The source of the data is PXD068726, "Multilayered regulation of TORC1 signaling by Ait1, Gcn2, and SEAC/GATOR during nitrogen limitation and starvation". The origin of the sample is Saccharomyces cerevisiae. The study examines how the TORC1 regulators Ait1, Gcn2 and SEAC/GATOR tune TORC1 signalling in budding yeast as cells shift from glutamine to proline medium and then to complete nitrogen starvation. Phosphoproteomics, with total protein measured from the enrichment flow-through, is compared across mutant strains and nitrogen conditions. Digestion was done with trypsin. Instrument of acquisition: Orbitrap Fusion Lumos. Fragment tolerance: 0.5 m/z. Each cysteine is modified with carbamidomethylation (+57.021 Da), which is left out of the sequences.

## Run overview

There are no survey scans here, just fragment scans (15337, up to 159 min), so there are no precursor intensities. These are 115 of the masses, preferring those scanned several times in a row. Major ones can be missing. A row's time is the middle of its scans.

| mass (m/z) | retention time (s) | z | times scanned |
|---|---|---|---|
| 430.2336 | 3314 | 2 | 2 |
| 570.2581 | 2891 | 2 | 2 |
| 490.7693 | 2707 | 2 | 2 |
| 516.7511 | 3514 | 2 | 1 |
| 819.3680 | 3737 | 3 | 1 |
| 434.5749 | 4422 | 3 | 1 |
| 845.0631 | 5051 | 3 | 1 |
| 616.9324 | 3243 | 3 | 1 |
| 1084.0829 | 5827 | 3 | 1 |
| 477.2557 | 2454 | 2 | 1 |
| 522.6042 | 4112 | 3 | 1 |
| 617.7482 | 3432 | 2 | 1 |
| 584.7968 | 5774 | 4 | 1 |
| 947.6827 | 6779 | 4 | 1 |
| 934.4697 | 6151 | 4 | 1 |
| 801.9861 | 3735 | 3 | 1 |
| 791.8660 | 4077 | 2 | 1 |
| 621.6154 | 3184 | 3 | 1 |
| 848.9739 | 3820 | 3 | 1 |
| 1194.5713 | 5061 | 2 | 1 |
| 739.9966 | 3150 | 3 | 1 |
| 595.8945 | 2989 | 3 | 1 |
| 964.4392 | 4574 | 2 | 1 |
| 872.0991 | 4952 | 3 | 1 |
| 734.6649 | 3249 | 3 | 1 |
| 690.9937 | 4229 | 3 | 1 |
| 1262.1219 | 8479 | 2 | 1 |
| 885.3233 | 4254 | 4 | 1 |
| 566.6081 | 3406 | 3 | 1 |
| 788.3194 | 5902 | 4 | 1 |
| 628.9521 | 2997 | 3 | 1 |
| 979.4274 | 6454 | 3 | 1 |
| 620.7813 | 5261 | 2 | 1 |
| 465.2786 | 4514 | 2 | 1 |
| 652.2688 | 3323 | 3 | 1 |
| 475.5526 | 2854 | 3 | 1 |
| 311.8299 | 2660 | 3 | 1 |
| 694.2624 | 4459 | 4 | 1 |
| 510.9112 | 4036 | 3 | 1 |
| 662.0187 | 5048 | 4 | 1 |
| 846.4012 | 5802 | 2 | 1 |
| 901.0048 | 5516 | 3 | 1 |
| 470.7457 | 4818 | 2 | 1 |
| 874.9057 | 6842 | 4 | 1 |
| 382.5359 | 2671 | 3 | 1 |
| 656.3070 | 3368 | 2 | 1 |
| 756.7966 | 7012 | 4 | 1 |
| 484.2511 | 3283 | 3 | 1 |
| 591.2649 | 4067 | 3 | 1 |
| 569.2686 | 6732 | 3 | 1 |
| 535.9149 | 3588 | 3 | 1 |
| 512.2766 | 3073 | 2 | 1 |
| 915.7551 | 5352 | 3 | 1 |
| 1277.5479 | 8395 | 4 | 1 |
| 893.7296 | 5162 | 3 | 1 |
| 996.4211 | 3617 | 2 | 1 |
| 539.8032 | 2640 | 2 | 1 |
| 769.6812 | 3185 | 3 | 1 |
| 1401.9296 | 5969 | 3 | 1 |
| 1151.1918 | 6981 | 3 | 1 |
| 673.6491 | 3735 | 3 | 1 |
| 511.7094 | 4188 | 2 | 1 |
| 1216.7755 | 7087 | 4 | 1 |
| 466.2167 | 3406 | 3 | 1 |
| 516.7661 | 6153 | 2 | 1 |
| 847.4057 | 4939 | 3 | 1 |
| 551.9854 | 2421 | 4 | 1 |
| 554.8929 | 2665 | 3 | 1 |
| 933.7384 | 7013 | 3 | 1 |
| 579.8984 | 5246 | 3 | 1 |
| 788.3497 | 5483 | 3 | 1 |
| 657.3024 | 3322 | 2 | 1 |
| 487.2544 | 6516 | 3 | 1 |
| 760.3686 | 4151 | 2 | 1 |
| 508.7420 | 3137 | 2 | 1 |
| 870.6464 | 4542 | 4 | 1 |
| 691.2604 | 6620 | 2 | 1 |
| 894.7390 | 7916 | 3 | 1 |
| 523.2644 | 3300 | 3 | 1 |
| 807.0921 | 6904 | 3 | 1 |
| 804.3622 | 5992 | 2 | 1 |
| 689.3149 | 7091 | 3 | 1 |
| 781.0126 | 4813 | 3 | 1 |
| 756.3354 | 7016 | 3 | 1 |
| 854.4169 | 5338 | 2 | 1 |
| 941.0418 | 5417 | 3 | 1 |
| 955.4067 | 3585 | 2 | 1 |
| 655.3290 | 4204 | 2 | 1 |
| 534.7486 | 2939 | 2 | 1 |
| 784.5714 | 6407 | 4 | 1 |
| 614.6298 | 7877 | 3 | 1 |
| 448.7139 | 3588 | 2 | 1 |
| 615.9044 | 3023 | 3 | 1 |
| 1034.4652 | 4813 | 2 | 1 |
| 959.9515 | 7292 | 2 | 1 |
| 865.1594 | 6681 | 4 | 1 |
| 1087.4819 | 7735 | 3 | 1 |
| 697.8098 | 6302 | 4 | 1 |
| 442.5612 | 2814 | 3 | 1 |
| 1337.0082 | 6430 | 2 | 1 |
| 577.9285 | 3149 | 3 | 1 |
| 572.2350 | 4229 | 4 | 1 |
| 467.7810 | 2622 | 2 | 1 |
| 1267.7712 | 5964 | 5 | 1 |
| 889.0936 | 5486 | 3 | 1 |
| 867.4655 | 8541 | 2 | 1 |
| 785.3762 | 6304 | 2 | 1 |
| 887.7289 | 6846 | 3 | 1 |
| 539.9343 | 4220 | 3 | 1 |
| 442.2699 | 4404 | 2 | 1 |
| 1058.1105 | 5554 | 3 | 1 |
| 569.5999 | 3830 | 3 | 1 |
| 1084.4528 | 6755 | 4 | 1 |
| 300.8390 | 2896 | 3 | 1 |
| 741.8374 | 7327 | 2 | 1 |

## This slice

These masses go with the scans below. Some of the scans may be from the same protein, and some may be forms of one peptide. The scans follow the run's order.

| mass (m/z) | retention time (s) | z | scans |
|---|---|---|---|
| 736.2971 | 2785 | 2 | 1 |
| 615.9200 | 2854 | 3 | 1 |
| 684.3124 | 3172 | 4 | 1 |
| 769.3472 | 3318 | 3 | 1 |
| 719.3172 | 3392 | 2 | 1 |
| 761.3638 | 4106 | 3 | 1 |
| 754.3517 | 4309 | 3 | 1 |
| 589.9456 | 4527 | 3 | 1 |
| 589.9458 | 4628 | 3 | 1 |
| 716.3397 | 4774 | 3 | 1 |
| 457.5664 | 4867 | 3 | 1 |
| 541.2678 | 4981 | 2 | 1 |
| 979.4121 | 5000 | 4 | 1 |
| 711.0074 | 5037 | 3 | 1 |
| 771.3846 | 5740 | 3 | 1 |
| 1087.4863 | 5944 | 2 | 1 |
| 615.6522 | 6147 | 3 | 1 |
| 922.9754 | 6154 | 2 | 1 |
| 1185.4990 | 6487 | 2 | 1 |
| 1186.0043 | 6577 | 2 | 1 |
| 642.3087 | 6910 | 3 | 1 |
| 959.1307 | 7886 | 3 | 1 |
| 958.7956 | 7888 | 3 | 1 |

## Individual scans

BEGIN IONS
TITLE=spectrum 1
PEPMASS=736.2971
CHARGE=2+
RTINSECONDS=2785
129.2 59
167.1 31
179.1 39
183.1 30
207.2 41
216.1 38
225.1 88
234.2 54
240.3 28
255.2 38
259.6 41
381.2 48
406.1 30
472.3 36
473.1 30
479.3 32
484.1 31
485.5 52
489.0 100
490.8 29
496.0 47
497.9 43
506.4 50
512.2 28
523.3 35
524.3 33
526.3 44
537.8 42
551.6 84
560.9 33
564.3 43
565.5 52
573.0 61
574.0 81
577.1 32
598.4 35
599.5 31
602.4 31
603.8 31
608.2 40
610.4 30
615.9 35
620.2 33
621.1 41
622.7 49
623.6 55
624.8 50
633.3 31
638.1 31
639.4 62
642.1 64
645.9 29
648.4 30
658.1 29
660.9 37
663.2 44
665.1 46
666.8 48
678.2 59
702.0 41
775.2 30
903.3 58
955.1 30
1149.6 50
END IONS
Marked peaks:
* 225.1 = b2
* 642.1 = y6
* 903.3 = y9
* 234.2 = y2
* 638.1 = b5-18
* 484.1 = y4
* 406.1 = b3
ID: HST[Phospho]YSSSASSYSK (55%); or HSTY[Phospho]SSSASSYSK (10%); or HS[Phospho]TYSSSASSYSK (10%); or HSTYSSSAS[Phospho]SYSK (5%)
The peaks do not settle the modification site.
Protein: Serine/threonine-protein kinase KIN4 (KIN4, Q01919)

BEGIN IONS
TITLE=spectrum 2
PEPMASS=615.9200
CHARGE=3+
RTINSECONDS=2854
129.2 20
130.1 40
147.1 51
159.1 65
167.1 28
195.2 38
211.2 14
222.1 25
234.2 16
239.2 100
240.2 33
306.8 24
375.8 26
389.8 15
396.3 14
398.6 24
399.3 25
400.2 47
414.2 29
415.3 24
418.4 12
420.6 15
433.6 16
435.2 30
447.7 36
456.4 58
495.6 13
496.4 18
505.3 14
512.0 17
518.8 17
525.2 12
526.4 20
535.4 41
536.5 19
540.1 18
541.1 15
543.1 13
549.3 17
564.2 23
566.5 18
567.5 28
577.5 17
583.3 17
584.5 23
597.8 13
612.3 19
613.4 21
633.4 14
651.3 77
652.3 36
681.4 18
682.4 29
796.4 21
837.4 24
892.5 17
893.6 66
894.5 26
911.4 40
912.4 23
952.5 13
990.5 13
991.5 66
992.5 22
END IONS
Marked peaks:
* 651.3 = y6
* 159.1 = Imm-W
* 456.4 = b8-98^2
* 147.1 = y1
* 400.2 = b3
* 130.1 = y1-17
* 911.4 = b8-98
* 652.3 = y6 M+1
* 447.7 = b7^2
* 435.2 = y4
* 306.8 = b5^2
* 837.4 = y7
* 912.4 = b8-98 M+1
* 564.2 = y5
* 796.4 = b7-98 or y14-98^2
* 129.2 = a1 or y1-18
* 612.3 = b5
* 681.4 = b6-98
* 496.4 = b8-18^2
* 549.3 = b9-98^2
* 583.3 = prec-98^3
* 234.2 = y2
* 505.3 = b8^2
* 952.5 = y8
ID: RKDPDS[Phospho]DDWSESNSK (99%)
Protein: Inner nuclear membrane protein SRC1 (SRC1, Q03707)

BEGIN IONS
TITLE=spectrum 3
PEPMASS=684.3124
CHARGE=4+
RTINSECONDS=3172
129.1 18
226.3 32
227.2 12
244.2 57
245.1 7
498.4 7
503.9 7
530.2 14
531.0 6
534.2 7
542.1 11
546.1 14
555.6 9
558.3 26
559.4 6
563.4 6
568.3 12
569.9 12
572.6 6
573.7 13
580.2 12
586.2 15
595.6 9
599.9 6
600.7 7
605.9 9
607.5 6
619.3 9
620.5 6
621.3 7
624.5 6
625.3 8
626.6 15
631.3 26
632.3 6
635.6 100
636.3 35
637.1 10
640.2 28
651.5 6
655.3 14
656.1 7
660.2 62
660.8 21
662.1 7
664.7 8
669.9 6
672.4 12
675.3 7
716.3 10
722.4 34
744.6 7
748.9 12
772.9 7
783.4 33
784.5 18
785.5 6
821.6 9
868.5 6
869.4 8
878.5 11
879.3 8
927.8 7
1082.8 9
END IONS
Marked peaks:
* 660.2 = prec-98^4
* 244.2 = y2 or b2
* 783.4 = b7
* 558.3 = b5
* 129.1 = y1-18
* 784.5 = b7 M+1
* 655.3 = b6
* 716.3 = y7-98
* 927.8 = y16^2
* 656.1 = b6 M+1
* 559.4 = b5 M+1
ID: SRENAPKPNTTS[Phospho]QSRVSSS[Phospho]QGMPK (5%); or SRENAPKPNTTS[Phospho]QSRVSS[Phospho]SQGMPK (5%); or SRENAPKPNT[Phospho]TSQSRVSSS[Phospho]QGMPK (5%); or SRENAPKPNT[Phospho]TSQSRVSS[Phospho]SQGMPK (5%)
The peaks do not settle the modification site.
Protein: Serine/threonine protein kinase KIN1 (KIN1, P13185), if the peptide is right

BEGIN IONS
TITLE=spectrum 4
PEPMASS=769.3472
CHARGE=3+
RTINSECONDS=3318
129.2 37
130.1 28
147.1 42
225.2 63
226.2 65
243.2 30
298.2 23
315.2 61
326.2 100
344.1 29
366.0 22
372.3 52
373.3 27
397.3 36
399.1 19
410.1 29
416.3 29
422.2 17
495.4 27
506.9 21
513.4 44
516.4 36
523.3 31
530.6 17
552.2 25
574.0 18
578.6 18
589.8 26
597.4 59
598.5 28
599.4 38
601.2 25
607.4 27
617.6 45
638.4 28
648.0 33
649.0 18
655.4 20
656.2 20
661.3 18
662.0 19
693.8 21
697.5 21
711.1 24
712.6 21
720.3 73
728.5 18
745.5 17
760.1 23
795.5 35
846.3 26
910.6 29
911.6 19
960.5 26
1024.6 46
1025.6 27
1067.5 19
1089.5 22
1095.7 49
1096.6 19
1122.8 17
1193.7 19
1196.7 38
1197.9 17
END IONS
Marked peaks:
* 315.2 = y3
* 147.1 = y1
* 523.3 = b5
* 416.3 = y4
* 410.1 = b4
* 846.3 = a8 or y8
* 960.5 = y9
* 298.2 = y3-17
* 1089.5 = y10
* 574.0 = b11^2
* 745.5 = y7
ID: SNAHLSS[Phospho]PTNGAENTQSNTPAK (40%); or SNAHLSSPT[Phospho]NGAENTQSNTPAK (30%); or SNAHLS[Phospho]SPTNGAENTQSNTPAK (25%)
The peaks do not settle the modification site.
Protein: ULP1-interacting protein 3 (UIP3, P39547)

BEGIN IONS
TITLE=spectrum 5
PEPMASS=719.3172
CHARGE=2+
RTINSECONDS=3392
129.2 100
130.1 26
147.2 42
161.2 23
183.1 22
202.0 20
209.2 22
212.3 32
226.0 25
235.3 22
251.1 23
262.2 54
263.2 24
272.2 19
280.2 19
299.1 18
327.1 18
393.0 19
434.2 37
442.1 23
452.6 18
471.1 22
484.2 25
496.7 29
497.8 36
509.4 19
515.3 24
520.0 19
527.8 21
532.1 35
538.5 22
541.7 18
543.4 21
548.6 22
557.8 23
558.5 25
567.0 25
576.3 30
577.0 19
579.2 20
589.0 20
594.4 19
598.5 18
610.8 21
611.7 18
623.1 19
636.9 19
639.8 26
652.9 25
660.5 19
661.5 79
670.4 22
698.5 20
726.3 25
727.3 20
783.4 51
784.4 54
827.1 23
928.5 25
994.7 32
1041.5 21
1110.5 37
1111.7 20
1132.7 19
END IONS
Marked peaks:
* 129.2 = y1-18
* 262.2 = y2
* 147.2 = y1
* 434.2 = y4
* 1110.5 = y10-98
* 212.3 = b2-18
* 928.5 = y8
* 670.4 = prec-98^2
* 1041.5 = y9
* 1111.7 = y10-98 M+1
* 579.2 = y5-18
* 698.5 = y6
* 594.4 = b5-17
* 299.1 = b3-98
ID: KTS[Phospho]ITETYGDDK (75%); or KT[Phospho]SITETYGDDK (20%)
The peaks do not settle the modification site.
Protein: Serine/threonine protein kinase KIN1 (KIN1, P13185)

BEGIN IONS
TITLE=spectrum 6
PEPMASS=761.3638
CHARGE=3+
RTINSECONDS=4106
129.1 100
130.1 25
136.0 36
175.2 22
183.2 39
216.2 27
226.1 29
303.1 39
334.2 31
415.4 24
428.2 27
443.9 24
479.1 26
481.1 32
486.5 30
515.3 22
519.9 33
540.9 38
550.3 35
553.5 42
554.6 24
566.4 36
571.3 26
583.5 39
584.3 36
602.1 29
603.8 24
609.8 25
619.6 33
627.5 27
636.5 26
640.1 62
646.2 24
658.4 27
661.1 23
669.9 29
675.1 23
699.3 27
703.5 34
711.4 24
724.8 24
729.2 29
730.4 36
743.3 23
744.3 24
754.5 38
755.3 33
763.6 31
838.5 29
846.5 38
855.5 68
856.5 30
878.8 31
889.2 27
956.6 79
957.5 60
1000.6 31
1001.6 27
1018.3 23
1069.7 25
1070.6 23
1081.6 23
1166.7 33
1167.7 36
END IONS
Marked peaks:
* 956.6 = y8
* 855.5 = y7
* 957.5 = y8 M+1
* 553.5 = y4
* 303.1 = y2
* 754.5 = y6
* 136.0 = Imm-Y
* 703.5 = b19^3
* 1166.7 = y10
* 856.5 = y7 M+1
* 838.5 = y7-17
* 729.2 = prec-98^3
* 428.2 = y7^2
* 627.5 = y11^2
* 479.1 = y8^2
* 1069.7 = y9
* 175.2 = y1
* 515.3 = b5 or b9^2
ID: QGSNKYS[Phospho]PSSPLTTNSIHQR (60%); or QGSNKYSPS[Phospho]SPLTTNSIHQR (15%); or QGSNKYSPSS[Phospho]PLTTNSIHQR (10%); or QGS[Phospho]NKYSPSSPLTTNSIHQR (5%)
The peaks do not settle the modification site.
Protein: Serine/threonine protein kinase KIN1 (KIN1, P13185)

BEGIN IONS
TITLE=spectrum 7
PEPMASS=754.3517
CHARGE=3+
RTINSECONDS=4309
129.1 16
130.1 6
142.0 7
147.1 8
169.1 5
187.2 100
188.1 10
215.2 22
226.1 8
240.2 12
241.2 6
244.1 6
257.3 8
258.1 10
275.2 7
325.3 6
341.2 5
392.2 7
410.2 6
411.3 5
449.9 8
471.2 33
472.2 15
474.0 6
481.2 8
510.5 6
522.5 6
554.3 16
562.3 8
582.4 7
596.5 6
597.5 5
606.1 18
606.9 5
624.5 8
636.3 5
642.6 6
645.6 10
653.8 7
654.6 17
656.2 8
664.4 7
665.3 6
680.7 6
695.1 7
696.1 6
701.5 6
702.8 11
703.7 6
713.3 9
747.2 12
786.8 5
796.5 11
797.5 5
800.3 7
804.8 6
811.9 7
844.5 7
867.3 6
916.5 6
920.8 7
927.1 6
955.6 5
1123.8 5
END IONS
Marked peaks:
* 187.2 = a2
* 471.2 = y4
* 215.2 = b2
* 606.1 = y11-98^2
* 654.6 = y11^2
* 129.1 = y1-18
* 554.3 = y9^2
* 702.8 = y12-18^2
* 258.1 = y2-17
* 713.3 = y6
* 562.3 = y10-98^2
* 147.1 = y1
* 275.2 = y2
* 804.8 = y14^2
* 636.3 = b5-17
* 1123.8 = y10-98
ID: TIEQT[Phospho]SVNSNNS[Phospho]INKPVQK (35%); or TIEQTSVNS[Phospho]NNS[Phospho]INKPVQK (35%); or TIEQTS[Phospho]VNSNNS[Phospho]INKPVQK (25%)
The peaks do not settle the modification site.
Protein: Serine/threonine protein kinase KIN1 (KIN1, P13185)

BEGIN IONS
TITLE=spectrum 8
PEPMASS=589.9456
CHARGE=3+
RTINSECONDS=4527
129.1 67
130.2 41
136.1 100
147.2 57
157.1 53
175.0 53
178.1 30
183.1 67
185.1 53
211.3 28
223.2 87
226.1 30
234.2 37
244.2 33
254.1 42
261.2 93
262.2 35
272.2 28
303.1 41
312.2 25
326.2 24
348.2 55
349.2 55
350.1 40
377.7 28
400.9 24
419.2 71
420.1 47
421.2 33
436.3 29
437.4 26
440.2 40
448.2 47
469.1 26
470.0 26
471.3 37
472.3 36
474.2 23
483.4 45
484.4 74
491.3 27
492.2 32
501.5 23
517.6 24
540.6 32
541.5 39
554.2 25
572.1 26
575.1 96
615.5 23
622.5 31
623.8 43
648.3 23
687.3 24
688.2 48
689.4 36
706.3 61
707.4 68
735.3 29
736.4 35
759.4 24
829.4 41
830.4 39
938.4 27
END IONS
Marked peaks:
* 136.1 = Imm-Y
* 575.1 = y9^2
* 223.2 = a2
* 348.2 = b3
* 175.0 = y1
* 623.8 = y10^2
* 303.1 = y2
* 440.2 = y3
* 736.4 = y6-98
* 938.4 = y8-98
* 759.4 = y13^2
* 474.2 = y12^3 or y13-98^3
ID: YSPSSPLTTNS[Phospho]IHQR (75%); or YSPSSPLTT[Phospho]NSIHQR (20%); or YSPSSPLT[Phospho]TNSIHQR (5%)
The peaks do not settle the modification site.
Protein: Serine/threonine protein kinase KIN1 (KIN1, P13185)

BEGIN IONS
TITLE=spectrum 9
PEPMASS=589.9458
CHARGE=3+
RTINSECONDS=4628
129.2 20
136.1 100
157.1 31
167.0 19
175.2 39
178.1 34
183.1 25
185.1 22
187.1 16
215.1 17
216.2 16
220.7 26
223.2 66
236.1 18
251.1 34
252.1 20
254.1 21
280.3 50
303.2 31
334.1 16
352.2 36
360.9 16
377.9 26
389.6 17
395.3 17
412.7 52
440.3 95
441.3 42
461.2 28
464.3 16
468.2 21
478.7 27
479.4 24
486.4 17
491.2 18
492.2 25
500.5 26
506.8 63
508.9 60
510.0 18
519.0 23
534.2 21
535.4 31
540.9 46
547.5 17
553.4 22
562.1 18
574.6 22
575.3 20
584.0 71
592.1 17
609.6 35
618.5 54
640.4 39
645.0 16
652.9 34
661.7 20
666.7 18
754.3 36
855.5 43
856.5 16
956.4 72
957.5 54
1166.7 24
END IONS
Marked peaks:
* 136.1 = Imm-Y
* 440.3 = y3
* 956.4 = y8
* 223.2 = a2
* 506.8 = y13^3
* 618.5 = y11-98^2
* 957.5 = y8 M+1
* 855.5 = y7
* 640.4 = y5
* 175.2 = y1
* 754.3 = y6
* 251.1 = b2
* 303.2 = y2
* 157.1 = y1-18
* 535.4 = y9^2
* 478.7 = y8^2
* 377.9 = y6^2
* 220.7 = y3^2
* 1166.7 = y10
* 553.4 = y4
* 389.6 = y10^3
* 856.5 = y7 M+1
ID: YSPSS[Phospho]PLTTNSIHQR (90%); or YSPS[Phospho]SPLTTNSIHQR (10%)
The peaks do not settle the modification site.
Protein: Serine/threonine protein kinase KIN1 (KIN1, P13185)

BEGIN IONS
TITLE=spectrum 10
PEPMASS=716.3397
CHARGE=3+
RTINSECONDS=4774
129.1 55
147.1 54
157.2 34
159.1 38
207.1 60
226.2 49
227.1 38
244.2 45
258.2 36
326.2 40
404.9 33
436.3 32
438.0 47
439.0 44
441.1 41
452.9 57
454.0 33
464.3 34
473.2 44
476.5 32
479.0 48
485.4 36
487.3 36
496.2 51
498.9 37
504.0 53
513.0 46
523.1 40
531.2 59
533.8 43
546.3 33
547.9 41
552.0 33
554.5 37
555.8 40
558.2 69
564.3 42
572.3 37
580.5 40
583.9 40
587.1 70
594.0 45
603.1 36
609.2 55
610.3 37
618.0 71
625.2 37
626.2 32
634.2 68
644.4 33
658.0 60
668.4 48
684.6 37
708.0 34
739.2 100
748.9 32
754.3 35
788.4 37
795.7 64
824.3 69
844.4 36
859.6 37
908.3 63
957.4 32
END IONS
Marked peaks:
* 824.3 = y8
* 908.3 = y17^2 or b18-98^2
* 207.1 = a2
* 147.1 = y1
* 479.0 = y5
* 580.5 = y11^2
* 844.4 = y16^2
* 957.4 = b18^2 or y18^2
ID: M[Oxidation]SPQLATSRPAS[Phospho]PTFSTGSK (75%); or M[Oxidation]SPQLATS[Phospho]RPASPTFSTGSK (5%)
The peaks do not settle the modification site.
Protein: Serine/threonine-protein kinase KIN4 (KIN4, Q01919)

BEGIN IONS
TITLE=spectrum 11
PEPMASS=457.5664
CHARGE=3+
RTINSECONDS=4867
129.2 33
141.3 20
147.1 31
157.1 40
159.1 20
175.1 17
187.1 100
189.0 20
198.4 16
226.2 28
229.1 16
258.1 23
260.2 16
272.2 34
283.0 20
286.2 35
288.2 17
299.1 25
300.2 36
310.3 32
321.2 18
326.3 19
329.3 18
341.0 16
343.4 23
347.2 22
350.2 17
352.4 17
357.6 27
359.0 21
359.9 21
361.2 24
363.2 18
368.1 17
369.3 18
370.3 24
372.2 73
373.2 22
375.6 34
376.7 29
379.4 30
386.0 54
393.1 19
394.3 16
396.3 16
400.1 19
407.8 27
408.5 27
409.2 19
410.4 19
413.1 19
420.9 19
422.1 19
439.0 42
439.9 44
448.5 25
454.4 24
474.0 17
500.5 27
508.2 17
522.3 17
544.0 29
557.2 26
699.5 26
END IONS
Marked peaks:
* 187.1 = b2
* 372.2 = y3
* 129.2 = y1-18
* 147.1 = y1
* 500.5 = b9^2
* 557.2 = y9^2
* 258.1 = b3
* 373.2 = y3 M+1
* 159.1 = a2
* 474.0 = y8^2
ID: VSAS[Phospho]FADKLPQK (85%); or VS[Phospho]ASFADKLPQK (10%)
The peaks do not settle the modification site.
Protein: Inner nuclear membrane protein SRC1 (SRC1, Q03707)

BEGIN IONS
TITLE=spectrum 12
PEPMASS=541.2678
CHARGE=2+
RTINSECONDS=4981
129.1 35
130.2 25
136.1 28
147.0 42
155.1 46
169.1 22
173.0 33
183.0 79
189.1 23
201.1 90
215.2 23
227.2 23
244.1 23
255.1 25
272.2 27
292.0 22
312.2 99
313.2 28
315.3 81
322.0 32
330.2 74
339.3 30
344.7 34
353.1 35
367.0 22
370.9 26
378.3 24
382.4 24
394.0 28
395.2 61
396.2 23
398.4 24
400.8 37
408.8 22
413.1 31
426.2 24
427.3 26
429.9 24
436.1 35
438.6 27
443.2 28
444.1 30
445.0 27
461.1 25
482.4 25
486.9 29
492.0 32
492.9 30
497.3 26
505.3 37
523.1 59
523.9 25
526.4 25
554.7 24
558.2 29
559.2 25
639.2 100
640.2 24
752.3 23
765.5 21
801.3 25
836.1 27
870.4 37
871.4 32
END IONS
Marked peaks:
* 639.2 = y5
* 312.2 = b3-18
* 201.1 = b2
* 315.3 = y3-98
* 183.0 = b2-18
* 330.2 = b3
* 147.0 = y1
* 870.4 = y8-98
* 129.1 = y1-18
* 173.0 = a2
* 492.0 = prec-98^2
* 413.1 = y3
* 444.1 = y4-98
* 443.2 = b4
* 640.2 = y5 M+1
* 752.3 = y6
ID: LSEIPES[Phospho]VK (99%)
Protein: Serine/threonine protein kinase KIN1 (KIN1, P13185)

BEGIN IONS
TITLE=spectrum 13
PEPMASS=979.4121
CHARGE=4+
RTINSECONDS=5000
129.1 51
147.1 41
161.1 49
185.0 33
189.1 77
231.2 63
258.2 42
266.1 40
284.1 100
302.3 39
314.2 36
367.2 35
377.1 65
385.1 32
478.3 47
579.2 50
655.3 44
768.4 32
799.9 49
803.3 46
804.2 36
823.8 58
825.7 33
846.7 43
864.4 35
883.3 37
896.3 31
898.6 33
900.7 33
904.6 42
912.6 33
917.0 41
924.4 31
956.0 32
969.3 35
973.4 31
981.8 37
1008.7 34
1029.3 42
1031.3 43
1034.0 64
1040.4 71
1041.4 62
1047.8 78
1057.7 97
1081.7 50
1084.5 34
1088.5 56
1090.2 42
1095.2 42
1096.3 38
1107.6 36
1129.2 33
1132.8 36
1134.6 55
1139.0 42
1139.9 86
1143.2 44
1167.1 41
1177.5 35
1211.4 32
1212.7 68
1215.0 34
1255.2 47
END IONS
Marked peaks:
* 189.1 = b2
* 1040.4 = y10
* 1212.7 = y12
* 377.1 = y3
* 129.1 = y1-18
* 1081.7 = y20^2
* 579.2 = y5
* 161.1 = a2
* 478.3 = y4
* 147.1 = y1
* 917.0 = y17^2
* 981.8 = y18^2
* 896.3 = y8
ID: TSITET[Phospho]YGDDKHS[Phospho]GTSLENIHQQGDGSEGMTTTEK (10%); or TSITETYGDDKHS[Phospho]GT[Phospho]SLENIHQQGDGSEGMTTTEK (10%); or TSITETYGDDKHS[Phospho]GTS[Phospho]LENIHQQGDGSEGMTTTEK (10%); or TSITETY[Phospho]GDDKHS[Phospho]GTSLENIHQQGDGSEGMTTTEK (5%)
The peaks do not settle the modification site.
Protein: Serine/threonine protein kinase KIN1 (KIN1, P13185), if the peptide is right

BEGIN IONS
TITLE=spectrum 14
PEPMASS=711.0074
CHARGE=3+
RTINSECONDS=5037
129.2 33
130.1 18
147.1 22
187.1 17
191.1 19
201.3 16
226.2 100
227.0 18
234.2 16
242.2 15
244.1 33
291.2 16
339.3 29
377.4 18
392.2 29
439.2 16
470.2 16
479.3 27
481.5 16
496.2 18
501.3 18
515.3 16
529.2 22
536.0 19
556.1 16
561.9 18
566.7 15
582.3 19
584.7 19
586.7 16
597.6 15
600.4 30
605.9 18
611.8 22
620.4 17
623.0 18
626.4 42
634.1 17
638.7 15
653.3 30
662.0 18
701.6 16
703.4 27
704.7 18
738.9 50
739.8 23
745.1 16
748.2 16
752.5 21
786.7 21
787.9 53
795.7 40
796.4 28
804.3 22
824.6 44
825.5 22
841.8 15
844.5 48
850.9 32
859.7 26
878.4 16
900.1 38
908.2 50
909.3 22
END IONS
Marked peaks:
* 787.9 = y15^2
* 908.2 = y18-98^2 or y17^2
* 738.9 = y15-98^2
* 844.5 = y16^2
* 824.6 = y8
* 626.4 = y6
* 795.7 = y16-98^2
* 129.2 = y1-18
* 392.2 = y4
* 479.3 = y5
* 147.1 = y1
* 825.5 = y8 M+1
* 752.5 = y14^2
* 191.1 = a2
* 234.2 = y2
* 291.2 = y3
ID: MSPQLATSRPAS[Phospho]PTFSTGSK (80%); or MSPQLAT[Phospho]SRPASPTFSTGSK (10%); or MSPQLATS[Phospho]RPASPTFSTGSK (10%)
The peaks do not settle the modification site.
Protein: Serine/threonine-protein kinase KIN4 (KIN4, Q01919)

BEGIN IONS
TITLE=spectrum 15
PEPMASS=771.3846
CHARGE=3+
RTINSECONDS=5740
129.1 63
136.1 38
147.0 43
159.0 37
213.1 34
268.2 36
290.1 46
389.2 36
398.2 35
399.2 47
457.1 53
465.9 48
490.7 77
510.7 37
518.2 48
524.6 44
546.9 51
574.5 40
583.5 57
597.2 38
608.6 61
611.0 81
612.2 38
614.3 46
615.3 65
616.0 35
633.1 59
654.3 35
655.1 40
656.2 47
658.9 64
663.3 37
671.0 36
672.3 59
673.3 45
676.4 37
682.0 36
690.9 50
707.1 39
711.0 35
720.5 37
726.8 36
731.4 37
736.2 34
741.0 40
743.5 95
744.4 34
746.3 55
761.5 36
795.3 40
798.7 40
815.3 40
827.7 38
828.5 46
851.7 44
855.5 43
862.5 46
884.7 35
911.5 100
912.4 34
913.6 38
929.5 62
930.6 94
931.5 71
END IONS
Marked peaks:
* 930.6 = y9
* 931.5 = y9 M+1
* 615.3 = b5
* 129.1 = a1 or y1-18
* 929.5 = b9
* 672.3 = b6
* 399.2 = b3
* 828.5 = b8
* 147.0 = y1
* 913.6 = y18^2
* 720.5 = y7
ID: RIESEGVGTPSTS[Phospho]PISSLASQK as its M+1 isotope (60%); or RIESEGVGTPS[Phospho]TSPISSLASQK as its M+1 isotope (10%); or RIESEGVGTPST[Phospho]SPISSLASQK as its M+1 isotope (10%)
The peaks do not settle the modification site.
Protein: Ubiquitin-like-specific protease 1 (ULP1, Q02724), if the peptide is right

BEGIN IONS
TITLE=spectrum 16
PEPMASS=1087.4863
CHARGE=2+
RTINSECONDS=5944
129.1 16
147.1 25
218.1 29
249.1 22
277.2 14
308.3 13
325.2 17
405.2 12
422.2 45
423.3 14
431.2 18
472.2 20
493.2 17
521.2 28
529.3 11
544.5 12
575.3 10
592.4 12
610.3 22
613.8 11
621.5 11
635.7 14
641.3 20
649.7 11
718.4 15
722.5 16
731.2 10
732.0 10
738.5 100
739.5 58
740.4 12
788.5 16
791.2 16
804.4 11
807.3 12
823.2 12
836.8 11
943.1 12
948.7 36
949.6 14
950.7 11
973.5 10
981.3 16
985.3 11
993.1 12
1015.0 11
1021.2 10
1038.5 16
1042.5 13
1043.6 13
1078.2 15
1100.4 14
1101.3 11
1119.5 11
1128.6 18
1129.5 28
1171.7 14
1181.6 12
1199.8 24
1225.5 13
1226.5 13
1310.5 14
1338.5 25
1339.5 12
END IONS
Marked peaks:
* 738.5 = y7
* 739.5 = y7 M+1
* 948.7 = y9
* 218.1 = y2
* 1338.5 = b12-98
* 147.1 = y1
* 1199.8 = y11
* 249.1 = a2
* 641.3 = y6
* 431.2 = y4
* 1038.5 = prec-98^2
* 129.1 = y1-18
* 722.5 = y13^2
* 718.4 = b13-98^2
* 277.2 = b2
* 1226.5 = b10
* 1225.5 = b11-98
* 1339.5 = b12-98 M+1
* 544.5 = y5
* 731.2 = b6
ID: FEGS[Phospho]DDDENHPLPPLNVAK (99%)
Protein: Serine/threonine protein kinase KIN1 (KIN1, P13185)

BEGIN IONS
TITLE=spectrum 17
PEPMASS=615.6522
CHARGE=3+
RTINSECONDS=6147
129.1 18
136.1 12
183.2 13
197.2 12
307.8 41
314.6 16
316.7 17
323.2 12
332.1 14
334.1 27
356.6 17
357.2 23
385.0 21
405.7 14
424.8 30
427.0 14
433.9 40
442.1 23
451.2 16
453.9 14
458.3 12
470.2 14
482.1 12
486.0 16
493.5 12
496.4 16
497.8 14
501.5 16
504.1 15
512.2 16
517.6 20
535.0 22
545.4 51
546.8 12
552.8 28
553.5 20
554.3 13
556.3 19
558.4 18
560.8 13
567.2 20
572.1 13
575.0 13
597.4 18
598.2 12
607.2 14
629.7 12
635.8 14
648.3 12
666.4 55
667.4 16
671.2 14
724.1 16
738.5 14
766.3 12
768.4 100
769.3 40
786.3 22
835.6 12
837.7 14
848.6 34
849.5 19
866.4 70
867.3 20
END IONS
Marked peaks:
* 768.4 = y8-98
* 866.4 = y8
* 666.4 = b7
* 545.4 = y5
* 307.8 = y6-98^2
* 769.3 = y7
* 433.9 = b9^2
* 867.3 = y8 M+1
* 667.4 = b7 M+1
ID: HTSVAGLVTIPGS[Phospho]PTTAR (95%)
Protein: Serine/threonine-protein kinase KIN4 (KIN4, Q01919)

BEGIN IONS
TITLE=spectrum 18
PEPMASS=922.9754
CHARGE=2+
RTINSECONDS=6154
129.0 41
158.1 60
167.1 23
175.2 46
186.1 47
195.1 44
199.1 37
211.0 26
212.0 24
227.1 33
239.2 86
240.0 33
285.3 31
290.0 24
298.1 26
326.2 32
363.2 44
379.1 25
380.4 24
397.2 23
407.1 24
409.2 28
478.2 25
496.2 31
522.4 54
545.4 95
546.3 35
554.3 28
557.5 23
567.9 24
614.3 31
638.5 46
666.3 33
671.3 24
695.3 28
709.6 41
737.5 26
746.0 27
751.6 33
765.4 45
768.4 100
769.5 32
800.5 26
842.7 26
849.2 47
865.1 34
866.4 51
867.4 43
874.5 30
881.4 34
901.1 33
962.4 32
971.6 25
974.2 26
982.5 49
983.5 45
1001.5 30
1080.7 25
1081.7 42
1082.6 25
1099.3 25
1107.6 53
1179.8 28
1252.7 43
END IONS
The same neutral mass as scan 17, in a different charge state and at about the same time. Recurring here: scan 17's b7, y5 and y8.
Marked peaks:
* 768.4 = y8-98
* 545.4 = y5
* 239.2 = b2
* 866.4 = y8
* 982.5 = y10-98
* 175.2 = y1
* 765.4 = b8
* 1081.7 = y11-98
* 546.3 = y5 M+1
* 881.4 = y9-98
* 666.3 = b7
* 326.2 = b3
* 614.3 = y6-98
* 496.2 = b5
* 874.5 = prec-98^2
* 1179.8 = y11
* 695.3 = y6-17
* 800.5 = b16^2
* 737.5 = a8
* 211.0 = a2
* 298.1 = a3
* 478.2 = b5-18
* 1082.6 = y11-98 M+1
* 1080.7 = y10
* 407.1 = b4-18
* 671.3 = y7-98
* 397.2 = a4
ID: HTSVAGLVTIPGS[Phospho]PTTAR (90%)
Protein: Serine/threonine-protein kinase KIN4 (KIN4, Q01919)

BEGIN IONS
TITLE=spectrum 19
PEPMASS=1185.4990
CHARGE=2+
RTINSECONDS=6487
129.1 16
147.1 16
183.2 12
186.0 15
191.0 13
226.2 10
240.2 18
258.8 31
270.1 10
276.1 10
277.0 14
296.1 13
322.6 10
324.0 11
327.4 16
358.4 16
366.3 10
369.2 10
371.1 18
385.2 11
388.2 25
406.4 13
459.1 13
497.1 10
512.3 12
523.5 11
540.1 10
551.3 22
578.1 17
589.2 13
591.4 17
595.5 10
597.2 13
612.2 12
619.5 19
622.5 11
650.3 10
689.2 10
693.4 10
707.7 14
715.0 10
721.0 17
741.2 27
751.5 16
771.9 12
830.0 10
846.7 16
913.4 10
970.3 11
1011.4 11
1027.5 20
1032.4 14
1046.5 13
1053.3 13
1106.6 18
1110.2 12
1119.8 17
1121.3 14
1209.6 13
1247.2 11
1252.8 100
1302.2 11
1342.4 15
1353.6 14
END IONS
Marked peaks:
* 1252.8 = y10
* 258.8 = b2-18
* 741.2 = y5
* 388.2 = b3-18
* 551.3 = b4-18
* 1027.5 = y8
* 578.1 = y4
* 277.0 = b2
* 1353.6 = y11
* 612.2 = a5
* 970.3 = y7
ID: EM[Oxidation]EYALS[Phospho]PTPQGNDYQQFR (90%); or EM[Oxidation]EYALSPT[Phospho]PQGNDYQQFR (5%)
The peaks do not settle the modification site.
Protein: Serine/threonine protein kinase KIN1 (KIN1, P13185)

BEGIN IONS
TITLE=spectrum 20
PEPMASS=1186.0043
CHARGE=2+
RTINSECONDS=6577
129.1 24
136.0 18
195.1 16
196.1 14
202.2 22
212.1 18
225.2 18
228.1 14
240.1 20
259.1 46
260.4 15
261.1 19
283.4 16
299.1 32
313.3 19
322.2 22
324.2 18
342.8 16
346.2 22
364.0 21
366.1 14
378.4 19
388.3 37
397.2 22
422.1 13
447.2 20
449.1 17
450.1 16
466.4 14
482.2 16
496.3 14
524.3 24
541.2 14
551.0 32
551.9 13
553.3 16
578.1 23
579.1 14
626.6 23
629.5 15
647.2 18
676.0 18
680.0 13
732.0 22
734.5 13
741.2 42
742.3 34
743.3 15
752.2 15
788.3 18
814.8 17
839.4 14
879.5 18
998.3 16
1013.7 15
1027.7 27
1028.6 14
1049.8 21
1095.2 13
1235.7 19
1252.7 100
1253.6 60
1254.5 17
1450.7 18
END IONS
Marked peaks:
* 1252.7 = y10
* 1253.6 = y10 M+1
* 259.1 = b2-18
* 741.2 = y5
* 388.3 = b3-18
* 551.0 = b4-18
* 1027.7 = y8
* 322.2 = y2
* 1450.7 = y12
* 136.0 = Imm-Y
* 541.2 = a4
* 839.4 = y6-17
* 1028.6 = y8 M+1
* 551.9 = b4-18 M+1
ID: EM[Oxidation]EYALS[Phospho]PTPQGNDYQQFR as its M+1 isotope (80%)
Protein: Serine/threonine protein kinase KIN1 (KIN1, P13185), if the peptide is right

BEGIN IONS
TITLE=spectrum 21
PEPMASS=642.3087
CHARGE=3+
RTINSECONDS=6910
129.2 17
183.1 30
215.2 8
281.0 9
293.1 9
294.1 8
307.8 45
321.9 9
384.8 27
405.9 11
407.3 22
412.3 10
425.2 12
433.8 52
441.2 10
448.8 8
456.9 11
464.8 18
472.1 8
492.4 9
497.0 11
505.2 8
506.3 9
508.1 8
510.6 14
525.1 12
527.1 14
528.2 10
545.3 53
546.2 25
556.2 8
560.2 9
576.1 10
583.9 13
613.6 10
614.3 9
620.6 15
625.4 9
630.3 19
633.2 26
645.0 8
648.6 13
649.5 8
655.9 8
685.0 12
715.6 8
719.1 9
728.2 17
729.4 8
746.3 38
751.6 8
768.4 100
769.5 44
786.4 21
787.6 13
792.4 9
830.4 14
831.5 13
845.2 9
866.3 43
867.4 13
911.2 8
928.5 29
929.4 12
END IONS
Compared with scan 18, the neutral mass is about 79.97 Da heavier. Shared peaks include scan 18's y5 and y8. Shifted by that mass: that scan's b5 to 576.1, b7 to 746.3.
Marked peaks:
* 768.4 = y8-98
* 545.3 = y5
* 433.8 = y8^2
* 307.8 = y6-98^2
* 769.5 = y8-98 M+1
* 866.3 = y8
* 746.3 = b7
* 633.2 = b6
* 546.2 = y5 M+1
* 867.4 = y8 M+1
* 576.1 = b5
* 505.2 = b4
ID: HT[Phospho]SVAGLVTIPGS[Phospho]PTTAR (60%); or HTS[Phospho]VAGLVTIPGS[Phospho]PTTAR (30%)
The peaks do not settle the modification site.
Protein: Serine/threonine-protein kinase KIN4 (KIN4, Q01919)

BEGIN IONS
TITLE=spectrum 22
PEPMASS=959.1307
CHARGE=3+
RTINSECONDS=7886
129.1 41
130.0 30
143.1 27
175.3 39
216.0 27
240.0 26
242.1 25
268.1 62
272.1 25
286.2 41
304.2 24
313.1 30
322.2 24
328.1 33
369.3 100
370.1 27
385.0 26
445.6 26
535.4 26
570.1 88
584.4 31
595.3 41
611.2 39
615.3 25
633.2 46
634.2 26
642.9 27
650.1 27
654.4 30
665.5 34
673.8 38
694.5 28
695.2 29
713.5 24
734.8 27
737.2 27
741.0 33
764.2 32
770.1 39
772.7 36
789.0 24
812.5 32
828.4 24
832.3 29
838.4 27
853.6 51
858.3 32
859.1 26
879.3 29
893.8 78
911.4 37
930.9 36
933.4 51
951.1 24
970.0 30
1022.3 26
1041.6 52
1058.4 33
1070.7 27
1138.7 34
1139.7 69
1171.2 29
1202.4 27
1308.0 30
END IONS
Marked peaks:
* 369.3 = y3
* 570.1 = y15^3 or y10^2
* 1041.6 = y9
* 595.3 = y5
* 175.3 = y1
* 911.4 = y16^2
* 1138.7 = y10
* 584.4 = b10^2
* 694.5 = y6
* 370.1 = y3 M+1
* 1022.3 = b18^2
* 535.4 = b10-98^2
* 272.1 = y2
* 828.4 = b7
* 713.5 = y13^2
* 304.2 = b3
ID: DTSVPFT[Phospho]PKNS[Phospho]DGTEPPLHVLIPPR as its M+1 isotope (60%); or DTS[Phospho]VPFTPKNS[Phospho]DGTEPPLHVLIPPR as its M+1 isotope (10%); or DT[Phospho]SVPFTPKNS[Phospho]DGTEPPLHVLIPPR as its M+1 isotope (10%); or DTSVPFT[Phospho]PKNSDGT[Phospho]EPPLHVLIPPR as its M+1 isotope (10%)
The peaks do not settle the modification site.
Protein: Serine/threonine protein kinase KIN1 (KIN1, P13185)

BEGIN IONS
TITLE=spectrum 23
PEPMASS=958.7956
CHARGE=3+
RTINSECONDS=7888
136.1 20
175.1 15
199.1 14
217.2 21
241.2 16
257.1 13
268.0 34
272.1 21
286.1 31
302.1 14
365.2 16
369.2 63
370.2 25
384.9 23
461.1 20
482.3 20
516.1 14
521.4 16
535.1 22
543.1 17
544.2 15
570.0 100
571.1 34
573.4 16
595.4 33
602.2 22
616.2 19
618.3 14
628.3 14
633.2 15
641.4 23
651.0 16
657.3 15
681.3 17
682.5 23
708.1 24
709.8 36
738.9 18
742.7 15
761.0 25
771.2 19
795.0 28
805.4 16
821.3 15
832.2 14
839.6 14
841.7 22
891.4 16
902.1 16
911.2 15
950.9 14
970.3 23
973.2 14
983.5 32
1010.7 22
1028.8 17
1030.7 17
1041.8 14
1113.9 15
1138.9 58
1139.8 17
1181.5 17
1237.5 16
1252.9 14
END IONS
Marked peaks:
* 570.0 = y10^2 or y15^3
* 369.2 = y3
* 1138.9 = y10
* 595.4 = y5
* 286.1 = b3-18
* 761.0 = b20^3
* 217.2 = b2
* 272.1 = y2
* 482.3 = y4
* 771.2 = y14^2
* 1139.8 = y10 M+1
* 521.4 = y9^2
* 805.4 = y15-98^2
* 175.1 = y1
* 1041.8 = y9
* 199.1 = b2-18
ID: DTSVPFT[Phospho]PKNS[Phospho]DGTEPPLHVLIPPR (35%); or DTS[Phospho]VPFTPKNS[Phospho]DGTEPPLHVLIPPR (30%); or DTS[Phospho]VPFT[Phospho]PKNSDGTEPPLHVLIPPR (10%); or DTSVPFT[Phospho]PKNSDGT[Phospho]EPPLHVLIPPR (10%)
The peaks do not settle the modification site.
Protein: Serine/threonine protein kinase KIN1 (KIN1, P13185), if the peptide is right

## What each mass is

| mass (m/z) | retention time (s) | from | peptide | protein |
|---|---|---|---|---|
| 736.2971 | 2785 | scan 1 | HST[Phospho]YSSSASSYSK (site uncertain) | KIN4 |
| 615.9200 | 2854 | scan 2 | RKDPDS[Phospho]DDWSESNSK | SRC1 |
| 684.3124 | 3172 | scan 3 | SRENAPKPNTTS[Phospho]QSRVSSS[Phospho]QGMPK (only a guess) | KIN1, if the peptide is right |
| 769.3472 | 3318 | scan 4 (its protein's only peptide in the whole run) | SNAHLSS[Phospho]PTNGAENTQSNTPAK (site uncertain) | UIP3 (rests on one peptide) |
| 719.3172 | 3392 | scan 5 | KTS[Phospho]ITETYGDDK (site uncertain) | KIN1 |
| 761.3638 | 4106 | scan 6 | QGSNKYS[Phospho]PSSPLTTNSIHQR (site uncertain) | KIN1 |
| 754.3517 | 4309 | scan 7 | TIEQT[Phospho]SVNSNNS[Phospho]INKPVQK (site uncertain) | KIN1 |
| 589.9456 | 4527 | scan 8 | YSPSSPLTTNS[Phospho]IHQR (site uncertain) | KIN1 |
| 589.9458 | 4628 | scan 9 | YSPSS[Phospho]PLTTNSIHQR (site uncertain) | KIN1 |
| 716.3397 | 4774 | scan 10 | M[Oxidation]SPQLATSRPAS[Phospho]PTFSTGSK (site uncertain) | KIN4 |
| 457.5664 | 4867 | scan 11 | VSAS[Phospho]FADKLPQK (site uncertain) | SRC1 |
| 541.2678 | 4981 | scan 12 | LSEIPES[Phospho]VK | KIN1 |
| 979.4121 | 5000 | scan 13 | TSITET[Phospho]YGDDKHS[Phospho]GTSLENIHQQGDGSEGMTTTEK (only a guess) | KIN1, if the peptide is right |
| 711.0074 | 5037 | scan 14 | MSPQLATSRPAS[Phospho]PTFSTGSK (site uncertain) | KIN4 |
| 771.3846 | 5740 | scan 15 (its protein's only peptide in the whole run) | RIESEGVGTPSTS[Phospho]PISSLASQK as its M+1 isotope (uncertain) | ULP1, if the peptide is right (rests on one peptide) |
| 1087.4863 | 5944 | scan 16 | FEGS[Phospho]DDDENHPLPPLNVAK | KIN1 |
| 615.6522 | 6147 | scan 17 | HTSVAGLVTIPGS[Phospho]PTTAR | KIN4 |
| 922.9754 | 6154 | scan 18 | HTSVAGLVTIPGS[Phospho]PTTAR | KIN4 |
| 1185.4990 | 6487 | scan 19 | EM[Oxidation]EYALS[Phospho]PTPQGNDYQQFR (site uncertain) | KIN1 |
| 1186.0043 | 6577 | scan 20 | EM[Oxidation]EYALS[Phospho]PTPQGNDYQQFR as its M+1 isotope (uncertain) | KIN1, if the peptide is right |
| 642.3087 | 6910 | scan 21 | HT[Phospho]SVAGLVTIPGS[Phospho]PTTAR (site uncertain) | KIN4 |
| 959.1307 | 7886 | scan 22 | DTSVPFT[Phospho]PKNS[Phospho]DGTEPPLHVLIPPR as its M+1 isotope (site uncertain) | KIN1 |
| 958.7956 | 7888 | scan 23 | DTSVPFT[Phospho]PKNS[Phospho]DGTEPPLHVLIPPR (only a guess) | KIN1, if the peptide is right |

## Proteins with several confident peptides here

- Scans 1, 10, 14, 17, 18 and 21: 3 peptides of Serine/threonine-protein kinase KIN4 (KIN4, Q01919). These scans cover residues 347-359, 377-396 and 448-465 of its 800 residues.
- Scans 2 and 11: 2 peptides of Inner nuclear membrane protein SRC1 (SRC1, Q03707). These scans cover residues 176-190 and 298-309 of its 834 residues.
- Scans 5, 6, 7, 8, 9, 12, 16, 19 and 22: 8 peptides of Serine/threonine protein kinase KIN1 (KIN1, P13185). These scans cover residues 528-536, 559-583, 606-624, 652-670, 761-779 and 964-995 of its 1064 residues. Scans 3, 13, 20 and 23 may belong here too.